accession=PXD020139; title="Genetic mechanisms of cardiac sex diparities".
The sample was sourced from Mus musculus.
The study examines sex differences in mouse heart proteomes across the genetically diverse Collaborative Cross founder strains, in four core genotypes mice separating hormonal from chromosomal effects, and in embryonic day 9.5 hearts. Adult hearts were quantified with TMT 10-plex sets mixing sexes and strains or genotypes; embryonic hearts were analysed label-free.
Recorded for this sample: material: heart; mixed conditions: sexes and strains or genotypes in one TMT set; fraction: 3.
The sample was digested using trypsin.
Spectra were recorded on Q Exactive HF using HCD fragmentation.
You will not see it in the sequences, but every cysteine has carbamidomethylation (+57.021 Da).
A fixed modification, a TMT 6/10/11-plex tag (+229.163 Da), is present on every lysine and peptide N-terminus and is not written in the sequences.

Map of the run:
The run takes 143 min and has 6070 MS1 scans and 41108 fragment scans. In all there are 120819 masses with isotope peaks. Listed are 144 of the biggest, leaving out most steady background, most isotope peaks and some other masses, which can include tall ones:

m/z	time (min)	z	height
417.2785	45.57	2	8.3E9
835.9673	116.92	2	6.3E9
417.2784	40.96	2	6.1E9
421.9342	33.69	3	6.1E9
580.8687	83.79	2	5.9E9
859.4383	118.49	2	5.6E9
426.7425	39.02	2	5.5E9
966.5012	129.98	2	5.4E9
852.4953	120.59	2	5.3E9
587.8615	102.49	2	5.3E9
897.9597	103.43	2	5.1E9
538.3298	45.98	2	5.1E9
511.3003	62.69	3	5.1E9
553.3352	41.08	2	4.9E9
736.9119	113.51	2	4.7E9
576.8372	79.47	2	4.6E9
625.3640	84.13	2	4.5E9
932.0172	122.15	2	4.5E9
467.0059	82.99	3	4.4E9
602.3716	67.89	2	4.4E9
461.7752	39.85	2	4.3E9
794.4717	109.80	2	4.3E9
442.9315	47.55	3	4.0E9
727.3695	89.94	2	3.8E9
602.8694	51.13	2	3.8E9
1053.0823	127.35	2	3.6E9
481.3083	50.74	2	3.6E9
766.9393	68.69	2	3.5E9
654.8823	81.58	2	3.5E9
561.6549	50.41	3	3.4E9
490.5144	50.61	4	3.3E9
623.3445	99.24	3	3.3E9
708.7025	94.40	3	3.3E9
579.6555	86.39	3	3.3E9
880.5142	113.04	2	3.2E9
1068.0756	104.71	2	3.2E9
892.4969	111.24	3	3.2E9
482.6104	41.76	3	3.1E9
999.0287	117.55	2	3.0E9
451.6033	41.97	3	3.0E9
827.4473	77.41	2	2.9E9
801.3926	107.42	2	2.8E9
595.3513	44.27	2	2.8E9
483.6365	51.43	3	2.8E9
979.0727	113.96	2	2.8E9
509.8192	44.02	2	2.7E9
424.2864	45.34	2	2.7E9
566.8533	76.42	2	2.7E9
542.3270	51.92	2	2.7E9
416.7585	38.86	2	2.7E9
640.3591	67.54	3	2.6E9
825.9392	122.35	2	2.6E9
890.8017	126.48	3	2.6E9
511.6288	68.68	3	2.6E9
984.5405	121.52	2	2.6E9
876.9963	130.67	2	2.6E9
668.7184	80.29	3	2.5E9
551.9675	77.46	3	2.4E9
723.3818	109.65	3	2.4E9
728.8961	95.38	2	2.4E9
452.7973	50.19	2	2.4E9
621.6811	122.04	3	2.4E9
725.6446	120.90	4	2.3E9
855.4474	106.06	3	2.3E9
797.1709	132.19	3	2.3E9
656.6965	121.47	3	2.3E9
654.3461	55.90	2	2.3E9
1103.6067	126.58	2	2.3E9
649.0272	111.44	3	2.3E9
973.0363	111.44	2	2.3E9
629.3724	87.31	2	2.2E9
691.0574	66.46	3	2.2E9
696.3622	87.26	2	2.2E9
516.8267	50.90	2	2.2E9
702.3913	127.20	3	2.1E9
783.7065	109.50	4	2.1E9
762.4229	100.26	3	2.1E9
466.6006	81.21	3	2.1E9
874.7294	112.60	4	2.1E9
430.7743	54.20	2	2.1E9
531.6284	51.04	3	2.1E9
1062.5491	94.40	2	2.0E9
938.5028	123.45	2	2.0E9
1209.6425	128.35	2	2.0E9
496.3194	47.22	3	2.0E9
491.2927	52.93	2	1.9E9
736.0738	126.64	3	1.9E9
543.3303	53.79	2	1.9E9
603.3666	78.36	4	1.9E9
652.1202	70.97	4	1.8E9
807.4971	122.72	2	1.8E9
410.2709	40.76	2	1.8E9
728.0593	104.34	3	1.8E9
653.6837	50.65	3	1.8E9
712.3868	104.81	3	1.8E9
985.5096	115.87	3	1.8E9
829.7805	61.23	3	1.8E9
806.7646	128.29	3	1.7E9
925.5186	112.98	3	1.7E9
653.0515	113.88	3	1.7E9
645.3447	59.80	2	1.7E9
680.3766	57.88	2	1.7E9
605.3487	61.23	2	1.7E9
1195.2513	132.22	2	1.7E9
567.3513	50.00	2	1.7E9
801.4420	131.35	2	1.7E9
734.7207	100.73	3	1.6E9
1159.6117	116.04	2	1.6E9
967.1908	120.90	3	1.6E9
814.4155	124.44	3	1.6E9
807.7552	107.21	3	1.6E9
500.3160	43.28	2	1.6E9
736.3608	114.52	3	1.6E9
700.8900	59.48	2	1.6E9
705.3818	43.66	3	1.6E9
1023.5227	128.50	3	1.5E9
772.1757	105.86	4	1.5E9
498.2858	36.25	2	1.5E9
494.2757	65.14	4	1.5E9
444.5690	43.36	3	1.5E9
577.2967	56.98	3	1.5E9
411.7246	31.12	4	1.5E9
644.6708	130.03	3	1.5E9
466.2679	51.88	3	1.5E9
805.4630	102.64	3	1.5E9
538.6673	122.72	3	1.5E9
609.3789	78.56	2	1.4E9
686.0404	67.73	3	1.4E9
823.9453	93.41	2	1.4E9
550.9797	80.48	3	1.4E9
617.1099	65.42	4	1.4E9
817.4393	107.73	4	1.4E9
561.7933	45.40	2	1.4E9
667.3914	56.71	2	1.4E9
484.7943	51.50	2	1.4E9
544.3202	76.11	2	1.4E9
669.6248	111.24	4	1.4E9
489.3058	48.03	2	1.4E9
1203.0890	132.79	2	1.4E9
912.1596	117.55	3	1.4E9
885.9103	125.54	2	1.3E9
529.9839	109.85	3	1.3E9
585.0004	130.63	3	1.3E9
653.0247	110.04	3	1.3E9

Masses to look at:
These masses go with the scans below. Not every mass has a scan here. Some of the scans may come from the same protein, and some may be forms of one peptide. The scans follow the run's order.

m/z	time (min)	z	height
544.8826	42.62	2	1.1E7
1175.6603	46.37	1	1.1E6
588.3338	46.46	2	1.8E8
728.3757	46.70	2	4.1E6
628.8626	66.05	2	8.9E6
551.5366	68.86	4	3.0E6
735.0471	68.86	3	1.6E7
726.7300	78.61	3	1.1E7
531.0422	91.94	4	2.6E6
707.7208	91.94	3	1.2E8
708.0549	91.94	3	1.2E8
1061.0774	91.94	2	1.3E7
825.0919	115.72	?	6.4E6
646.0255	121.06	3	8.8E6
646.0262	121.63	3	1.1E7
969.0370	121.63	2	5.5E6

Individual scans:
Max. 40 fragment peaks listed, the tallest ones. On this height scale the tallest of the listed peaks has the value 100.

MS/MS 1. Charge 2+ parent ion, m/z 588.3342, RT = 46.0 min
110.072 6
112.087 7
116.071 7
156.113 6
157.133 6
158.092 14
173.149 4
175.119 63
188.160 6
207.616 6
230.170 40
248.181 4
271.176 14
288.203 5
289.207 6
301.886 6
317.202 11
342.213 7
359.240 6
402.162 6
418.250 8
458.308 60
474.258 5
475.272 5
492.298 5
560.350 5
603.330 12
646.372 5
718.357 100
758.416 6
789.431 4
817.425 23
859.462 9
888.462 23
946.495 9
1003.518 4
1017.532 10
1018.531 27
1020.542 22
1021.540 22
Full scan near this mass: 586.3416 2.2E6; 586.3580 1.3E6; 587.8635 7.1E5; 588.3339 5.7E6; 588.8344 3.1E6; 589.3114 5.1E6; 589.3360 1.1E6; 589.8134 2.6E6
Putative peptide: STGQDVALR, 99%
Protein: Titin (Ttn, A2ASS6)
Fragment annotation: 175.119 y1 | 288.203 y2 | 359.240 y3 | 458.308 y4 | 758.416 y7 | 859.462 y8 | 317.202 b1 | 418.250 b2 | 475.272 b3 | 603.330 b4 | 718.357 b5 | 817.425 b6 | 888.462 b7 | 158.092 y1-NH3 | 271.176 y2-NH3 | 342.213 y3-NH3 | 289.207 a1 | 789.431 a6 | 402.162 int(TGQD) | 112.087 R-NH3 immonium | 230.170 intact tag

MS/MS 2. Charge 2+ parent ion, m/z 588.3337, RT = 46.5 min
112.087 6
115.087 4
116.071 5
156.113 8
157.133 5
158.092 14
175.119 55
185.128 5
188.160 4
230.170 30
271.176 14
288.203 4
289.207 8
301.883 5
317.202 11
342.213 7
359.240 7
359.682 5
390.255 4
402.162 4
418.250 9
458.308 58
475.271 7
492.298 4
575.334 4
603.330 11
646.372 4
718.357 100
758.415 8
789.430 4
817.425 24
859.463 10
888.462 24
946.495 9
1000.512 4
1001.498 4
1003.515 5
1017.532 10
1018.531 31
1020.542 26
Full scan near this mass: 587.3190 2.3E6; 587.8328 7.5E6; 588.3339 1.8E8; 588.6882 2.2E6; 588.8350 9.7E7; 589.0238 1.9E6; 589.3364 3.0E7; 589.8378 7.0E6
The same precursor as scan 1 and at about the same time. The peaks in common include that scan's b6, b7, y1, y2, y3, y4, y7 and y8.
Putative peptide: STGQDVALR, 99%
Protein: Titin (Ttn, A2ASS6)
Fragment annotation: 175.119 y1 | 288.203 y2 | 359.240 y3 | 458.308 y4 | 758.415 y7 | 859.463 y8 | 317.202 b1 | 418.250 b2 | 475.271 b3 | 603.330 b4 | 718.357 b5 | 817.425 b6 | 888.462 b7 | 158.092 y1-NH3 | 271.176 y2-NH3 | 342.213 y3-NH3 | 289.207 a1 | 390.255 a2 | 575.334 a4 | 789.430 a6 | 157.133 int(AL-CO) | 185.128 int(AL) | 402.162 int(TGQD) | 112.087 R-NH3 immonium | 230.170 intact tag

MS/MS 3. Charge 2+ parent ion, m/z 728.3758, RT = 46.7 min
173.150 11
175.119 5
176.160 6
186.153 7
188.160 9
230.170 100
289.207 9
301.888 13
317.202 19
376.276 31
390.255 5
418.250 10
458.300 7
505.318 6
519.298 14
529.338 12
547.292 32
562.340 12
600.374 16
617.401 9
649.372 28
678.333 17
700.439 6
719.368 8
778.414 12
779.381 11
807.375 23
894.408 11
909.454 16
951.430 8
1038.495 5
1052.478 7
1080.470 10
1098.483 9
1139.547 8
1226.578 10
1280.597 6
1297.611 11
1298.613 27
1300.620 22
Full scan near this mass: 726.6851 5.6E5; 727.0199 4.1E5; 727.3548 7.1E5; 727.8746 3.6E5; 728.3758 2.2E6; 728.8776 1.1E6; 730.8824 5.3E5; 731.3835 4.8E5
Putative peptide: STEMESGEK, 99%
Protein: Titin (Ttn, A2ASS6)
Fragment annotation: 376.276 y1 | 505.318 y2 | 562.340 y3 | 649.372 y4 | 778.414 y5 | 909.454 y6 | 1038.495 y7 | 1139.547 y8 | 317.202 b1 | 418.250 b2 | 547.292 b3 | 678.333 b4 | 807.375 b5 | 894.408 b6 | 951.430 b7 | 1080.470 b8 | 289.207 a1 | 390.255 a2 | 519.298 a3 | 779.381 a5 | 1052.478 a8 | 719.368 p-H2O²⁺ | 230.170 intact tag

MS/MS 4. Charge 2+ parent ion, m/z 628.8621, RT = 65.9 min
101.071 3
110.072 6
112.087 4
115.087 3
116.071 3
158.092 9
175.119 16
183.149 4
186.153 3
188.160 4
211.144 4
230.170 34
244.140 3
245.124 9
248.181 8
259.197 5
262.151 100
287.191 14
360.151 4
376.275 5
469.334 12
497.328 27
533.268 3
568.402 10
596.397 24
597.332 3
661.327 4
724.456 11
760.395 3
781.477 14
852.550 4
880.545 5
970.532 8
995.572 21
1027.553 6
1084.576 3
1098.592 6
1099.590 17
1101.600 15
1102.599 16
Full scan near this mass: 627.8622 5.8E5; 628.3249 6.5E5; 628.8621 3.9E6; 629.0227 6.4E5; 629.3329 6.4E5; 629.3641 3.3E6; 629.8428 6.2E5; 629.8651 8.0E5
Putative peptide: GPLVQGVDSR, 99%
Protein: Titin (Ttn, A2ASS6)
Fragment annotation: 175.119 y1 | 262.151 y2 | 533.268 y5 | 661.327 y6 | 760.395 y7 | 970.532 y9 | 287.191 b1 | 497.328 b3 | 596.397 b4 | 724.456 b5 | 781.477 b6 | 880.545 b7 | 995.572 b8 | 158.092 y1-NH3 | 244.140 y2-H2O | 245.124 y2-NH3 | 360.151 y3-NH3 | 259.197 a1 | 469.334 a3 | 568.402 a4 | 852.550 a7 | 183.149 int(PL-CO) | 211.144 int(PL) | 101.071 Q immonium | 112.087 R-NH3 immonium | 230.170 intact tag

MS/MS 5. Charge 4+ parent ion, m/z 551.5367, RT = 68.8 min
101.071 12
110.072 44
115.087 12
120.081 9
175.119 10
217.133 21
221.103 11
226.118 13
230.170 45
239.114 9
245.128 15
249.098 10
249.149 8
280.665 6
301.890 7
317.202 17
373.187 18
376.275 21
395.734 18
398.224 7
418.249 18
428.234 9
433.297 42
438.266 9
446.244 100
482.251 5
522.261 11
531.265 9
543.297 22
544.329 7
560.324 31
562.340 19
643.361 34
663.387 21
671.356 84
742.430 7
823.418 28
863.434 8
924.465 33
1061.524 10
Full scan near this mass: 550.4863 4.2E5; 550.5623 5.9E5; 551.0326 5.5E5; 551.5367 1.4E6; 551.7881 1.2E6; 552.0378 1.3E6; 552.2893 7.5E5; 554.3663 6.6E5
Putative peptide: SEPQVPFQHTCTEGK, 99%
Protein: Titin (Ttn, A2ASS6)
Fragment annotation: 376.275 y1 | 433.297 y2 | 562.340 y3 | 663.387 y4 | 823.418 y5 | 924.465 y6 | 1061.524 y7 | 531.265 y7²⁺ | 317.202 b1 | 446.244 b2 | 543.297 b3 | 671.356 b4 | 544.329 y3-H2O | 522.261 y7-H2O²⁺ | 428.234 b2-H2O | 418.249 a2 | 643.361 a4 | 217.133 int(PF-CO) | 221.103 int(HT-H2O) | 226.118 int(PQ) | 239.114 int(HT) | 245.128 int(PF) | 373.187 int(PFQ) | 101.071 Q immonium | 110.072 H immonium | 120.081 F immonium | 230.170 intact tag

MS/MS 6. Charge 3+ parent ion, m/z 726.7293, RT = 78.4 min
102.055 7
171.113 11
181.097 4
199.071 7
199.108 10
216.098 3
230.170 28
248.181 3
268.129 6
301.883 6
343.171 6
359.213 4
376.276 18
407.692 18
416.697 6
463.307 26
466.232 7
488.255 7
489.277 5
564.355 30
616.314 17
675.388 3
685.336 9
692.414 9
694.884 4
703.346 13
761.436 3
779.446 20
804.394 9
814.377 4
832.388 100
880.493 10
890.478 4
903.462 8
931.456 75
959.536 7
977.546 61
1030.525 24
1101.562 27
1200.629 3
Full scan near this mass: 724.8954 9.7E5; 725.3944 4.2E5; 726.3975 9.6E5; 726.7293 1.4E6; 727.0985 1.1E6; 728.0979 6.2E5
Putative peptide: EEQSEVVAVPTSQTSK with an M+1 precursor, 99%
Protein: Titin (Ttn, A2ASS6)
Fragment annotation: 376.276 y1 | 463.307 y2 | 564.355 y3 | 692.414 y4 | 779.446 y5 | 880.493 y6 | 977.546 y7 | 489.277 y7²⁺ | 359.213 b1 | 488.255 b2 | 616.314 b3 | 703.346 b4 | 832.388 b5 | 931.456 b6 | 1030.525 b7 | 1101.562 b8 | 1200.629 b9 | 675.388 y4-NH3 | 761.436 y5-H2O | 959.536 y7-H2O | 685.336 b4-H2O | 814.377 b5-H2O | 804.394 a5 | 903.462 a6 | 171.113 int(VA) | 181.097 int(PT-H2O) | 199.108 int(PT) | 216.098 int(QS) | 102.055 E immonium | 230.170 intact tag

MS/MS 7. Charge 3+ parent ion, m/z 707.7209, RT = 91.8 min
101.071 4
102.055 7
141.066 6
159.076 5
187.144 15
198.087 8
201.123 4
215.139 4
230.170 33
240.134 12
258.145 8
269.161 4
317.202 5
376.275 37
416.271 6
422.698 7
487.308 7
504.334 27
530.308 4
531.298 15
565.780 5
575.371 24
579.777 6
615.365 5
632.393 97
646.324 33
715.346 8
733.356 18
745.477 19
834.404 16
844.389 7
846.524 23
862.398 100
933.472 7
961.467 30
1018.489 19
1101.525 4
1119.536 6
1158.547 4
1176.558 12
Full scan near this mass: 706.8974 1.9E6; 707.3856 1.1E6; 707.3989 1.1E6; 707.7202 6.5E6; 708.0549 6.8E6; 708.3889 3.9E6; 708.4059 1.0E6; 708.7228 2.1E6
Putative peptide: SVDDSEVGTGVTIGAQK, 99%
Protein: Titin (Ttn, A2ASS6)
Fragment annotation: 376.275 y1 | 504.334 y2 | 575.371 y3 | 632.393 y4 | 745.477 y5 | 846.524 y6 | 317.202 b1 | 416.271 b2 | 531.298 b3 | 646.324 b4 | 733.356 b5 | 862.398 b6 | 961.467 b7 | 1018.489 b8 | 1119.536 b9 | 1176.558 b10 | 487.308 y2-NH3 | 615.365 y4-NH3 | 715.346 b5-H2O | 844.389 b6-H2O | 1101.525 b9-H2O | 1158.547 b10-H2O | 834.404 a6 | 933.472 a7 | 141.066 int(GT-H2O) | 159.076 int(GT) | 187.144 int(TI-CO) | 201.123 int(VT) | 215.139 int(TI) | 240.134 int(VGT-H2O) | 258.145 int(VGT) | 101.071 Q immonium | 102.055 E immonium | 230.170 intact tag

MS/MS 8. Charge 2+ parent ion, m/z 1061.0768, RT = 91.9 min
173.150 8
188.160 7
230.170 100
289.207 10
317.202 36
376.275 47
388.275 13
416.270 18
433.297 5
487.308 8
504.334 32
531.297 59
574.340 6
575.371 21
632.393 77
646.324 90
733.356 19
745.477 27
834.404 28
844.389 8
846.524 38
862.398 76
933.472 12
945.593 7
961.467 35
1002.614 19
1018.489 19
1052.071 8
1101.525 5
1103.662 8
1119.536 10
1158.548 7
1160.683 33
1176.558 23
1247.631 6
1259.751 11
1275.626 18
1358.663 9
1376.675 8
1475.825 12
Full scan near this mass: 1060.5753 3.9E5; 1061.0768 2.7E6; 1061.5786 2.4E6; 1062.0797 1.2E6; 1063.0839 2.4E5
The same neutral mass as scan 7, in a different charge state and at about the same time. The peaks in common include scan 7's b9, b10, y1, y2, y3, y4, y5 and y6.
Putative peptide: SVDDSEVGTGVTIGAQK, 99%
Protein: Titin (Ttn, A2ASS6)
Fragment annotation: 376.275 y1 | 504.334 y2 | 575.371 y3 | 632.393 y4 | 745.477 y5 | 846.524 y6 | 945.593 y7 | 1002.614 y8 | 1103.662 y9 | 1160.683 y10 | 1259.751 y11 | 1475.825 y13 | 317.202 b1 | 416.270 b2 | 531.297 b3 | 646.324 b4 | 733.356 b5 | 862.398 b6 | 961.467 b7 | 1018.489 b8 | 1119.536 b9 | 1176.558 b10 | 1275.626 b11 | 1376.675 b12 | 487.308 y2-NH3 | 844.389 b6-H2O | 1101.525 b9-H2O | 1158.548 b10-H2O | 1358.663 b12-H2O | 289.207 a1 | 388.275 a2 | 834.404 a6 | 933.472 a7 | 1247.631 a11 | 1052.071 p-H2O²⁺ | 230.170 intact tag

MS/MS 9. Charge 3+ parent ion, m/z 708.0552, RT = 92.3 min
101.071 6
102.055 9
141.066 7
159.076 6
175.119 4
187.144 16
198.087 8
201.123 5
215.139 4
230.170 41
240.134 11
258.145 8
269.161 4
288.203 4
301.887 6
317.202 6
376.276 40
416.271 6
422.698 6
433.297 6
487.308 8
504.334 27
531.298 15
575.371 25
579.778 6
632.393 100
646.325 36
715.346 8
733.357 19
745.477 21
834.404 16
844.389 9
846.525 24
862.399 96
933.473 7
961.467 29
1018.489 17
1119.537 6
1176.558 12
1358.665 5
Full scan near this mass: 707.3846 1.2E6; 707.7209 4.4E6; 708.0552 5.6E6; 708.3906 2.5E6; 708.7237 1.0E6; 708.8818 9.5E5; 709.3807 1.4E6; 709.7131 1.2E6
Putative peptide: SVDDSEVGTGVTIGAQK with an M+1 precursor, 99%
Protein: Titin (Ttn, A2ASS6)
Fragment annotation: 376.276 y1 | 504.334 y2 | 575.371 y3 | 632.393 y4 | 745.477 y5 | 846.525 y6 | 317.202 b1 | 416.271 b2 | 531.298 b3 | 646.325 b4 | 733.357 b5 | 862.399 b6 | 961.467 b7 | 1018.489 b8 | 1119.537 b9 | 1176.558 b10 | 487.308 y2-NH3 | 715.346 b5-H2O | 844.389 b6-H2O | 1358.665 b12-H2O | 834.404 a6 | 933.473 a7 | 141.066 int(GT-H2O) | 159.076 int(GT) | 187.144 int(TI-CO) | 201.123 int(VT) | 215.139 int(TI) | 240.134 int(VGT-H2O) | 258.145 int(VGT) | 101.071 Q immonium | 102.055 E immonium | 230.170 intact tag

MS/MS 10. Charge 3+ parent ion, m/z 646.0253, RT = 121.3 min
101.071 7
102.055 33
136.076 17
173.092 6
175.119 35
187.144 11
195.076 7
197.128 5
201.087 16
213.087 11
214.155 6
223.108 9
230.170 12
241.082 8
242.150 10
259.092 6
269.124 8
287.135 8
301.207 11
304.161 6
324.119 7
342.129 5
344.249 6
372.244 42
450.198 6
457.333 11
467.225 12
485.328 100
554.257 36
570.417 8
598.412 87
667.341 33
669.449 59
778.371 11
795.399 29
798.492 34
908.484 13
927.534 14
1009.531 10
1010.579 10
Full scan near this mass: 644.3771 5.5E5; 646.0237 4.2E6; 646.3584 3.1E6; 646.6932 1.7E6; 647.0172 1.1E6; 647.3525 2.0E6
Putative peptide: AALIAEETLQLSYER, 99%
Protein: Titin (Ttn, A2ASS6)
Fragment annotation: 175.119 y1 | 304.161 y2 | 467.225 y3 | 554.257 y4 | 667.341 y5 | 795.399 y6 | 908.484 y7 | 1009.531 y8 | 301.207 b1 | 372.244 b2 | 485.328 b3 | 598.412 b4 | 669.449 b5 | 798.492 b6 | 927.534 b7 | 287.135 y2-NH3 | 450.198 y3-NH3 | 778.371 y6-NH3 | 1010.579 b8-H2O | 344.249 a2 | 457.333 a3 | 570.417 a4 | 173.092 int(AE-CO) | 201.087 int(AE) | 214.155 int(LQ-CO) | 241.082 int(EE-H2O) | 242.150 int(LQ) | 259.092 int(EE) | 101.071 Q immonium | 102.055 E immonium | 136.076 Y immonium | 230.170 intact tag

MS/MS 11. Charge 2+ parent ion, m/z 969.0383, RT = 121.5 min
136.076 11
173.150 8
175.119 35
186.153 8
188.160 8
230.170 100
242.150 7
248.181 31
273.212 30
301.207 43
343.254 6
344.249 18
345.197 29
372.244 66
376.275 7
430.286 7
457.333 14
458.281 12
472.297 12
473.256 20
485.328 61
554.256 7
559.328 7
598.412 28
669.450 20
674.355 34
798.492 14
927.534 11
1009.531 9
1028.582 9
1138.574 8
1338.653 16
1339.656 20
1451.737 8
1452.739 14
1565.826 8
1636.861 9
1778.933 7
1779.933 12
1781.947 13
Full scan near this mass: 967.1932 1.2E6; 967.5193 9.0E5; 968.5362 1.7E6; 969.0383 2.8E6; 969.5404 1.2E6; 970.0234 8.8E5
Putative peptide: AALIAEETLQLSYER with an M+1 precursor, 99%
Protein: Titin (Ttn, A2ASS6)
Fragment annotation: 175.119 y1 | 554.256 y4 | 1009.531 y8 | 1138.574 y9 | 1338.653 y11 | 1451.737 y12 | 301.207 b1 | 372.244 b2 | 485.328 b3 | 598.412 b4 | 669.450 b5 | 798.492 b6 | 927.534 b7 | 1028.582 b8 | 273.212 a1 | 344.249 a2 | 457.333 a3 | 242.150 int(LQ) | 136.076 Y immonium | 230.170 intact tag | 1339.656 y11+i | 1452.739 y12+i

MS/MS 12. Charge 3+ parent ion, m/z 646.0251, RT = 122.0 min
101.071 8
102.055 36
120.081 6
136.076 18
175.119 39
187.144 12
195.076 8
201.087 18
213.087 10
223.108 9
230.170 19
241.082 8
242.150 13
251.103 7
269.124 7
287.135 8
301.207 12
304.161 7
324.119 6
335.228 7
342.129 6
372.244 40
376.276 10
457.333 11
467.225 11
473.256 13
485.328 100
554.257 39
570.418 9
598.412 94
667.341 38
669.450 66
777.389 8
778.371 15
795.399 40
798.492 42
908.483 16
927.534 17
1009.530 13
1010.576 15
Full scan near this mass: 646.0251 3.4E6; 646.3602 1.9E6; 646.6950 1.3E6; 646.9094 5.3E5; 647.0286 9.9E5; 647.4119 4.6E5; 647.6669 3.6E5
The same precursor as scan 10. Shared peaks include scan 10's y1, y2, y3, y4, y5, y6, y7 and y8.
Putative peptide: AALIAEETLQLSYER, 99%
Protein: Titin (Ttn, A2ASS6)
Fragment annotation: 175.119 y1 | 304.161 y2 | 467.225 y3 | 554.257 y4 | 667.341 y5 | 795.399 y6 | 908.483 y7 | 1009.530 y8 | 301.207 b1 | 372.244 b2 | 485.328 b3 | 598.412 b4 | 669.450 b5 | 798.492 b6 | 927.534 b7 | 287.135 y2-NH3 | 777.389 y6-H2O | 778.371 y6-NH3 | 1010.576 b8-H2O | 457.333 a3 | 570.418 a4 | 201.087 int(AE) | 223.108 int(SY-CO) | 242.150 int(LQ) | 251.103 int(SY) | 101.071 Q immonium | 102.055 E immonium | 136.076 Y immonium | 230.170 intact tag

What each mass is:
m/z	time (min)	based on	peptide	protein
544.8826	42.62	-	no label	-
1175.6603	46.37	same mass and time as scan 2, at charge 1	STGQDVALR	Ttn
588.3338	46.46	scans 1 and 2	STGQDVALR	Ttn
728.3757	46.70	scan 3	STEMESGEK	Ttn
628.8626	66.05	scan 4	GPLVQGVDSR	Ttn
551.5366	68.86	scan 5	SEPQVPFQHTCTEGK	Ttn
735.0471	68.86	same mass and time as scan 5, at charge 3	SEPQVPFQHTCTEGK	Ttn
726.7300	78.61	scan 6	EEQSEVVAVPTSQTSK with an M+1 precursor	Ttn
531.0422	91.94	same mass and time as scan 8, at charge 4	SVDDSEVGTGVTIGAQK	Ttn
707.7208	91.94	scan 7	SVDDSEVGTGVTIGAQK	Ttn
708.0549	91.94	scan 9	SVDDSEVGTGVTIGAQK with an M+1 precursor	Ttn
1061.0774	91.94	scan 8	SVDDSEVGTGVTIGAQK	Ttn
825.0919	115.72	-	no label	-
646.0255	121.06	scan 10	AALIAEETLQLSYER	Ttn
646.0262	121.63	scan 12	AALIAEETLQLSYER	Ttn
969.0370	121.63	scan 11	AALIAEETLQLSYER with an M+1 precursor	Ttn

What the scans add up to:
- Scans 1, 2, 3, 4, 5, 6, 7, 8, 9, 10, 11 and 12: 7 peptides of Titin (Ttn, A2ASS6). These scans cover residues 3605-3613, 3746-3755, 3769-3800, 3952-3966, 3977-3985 and 4007-4022 of its 35213 residues.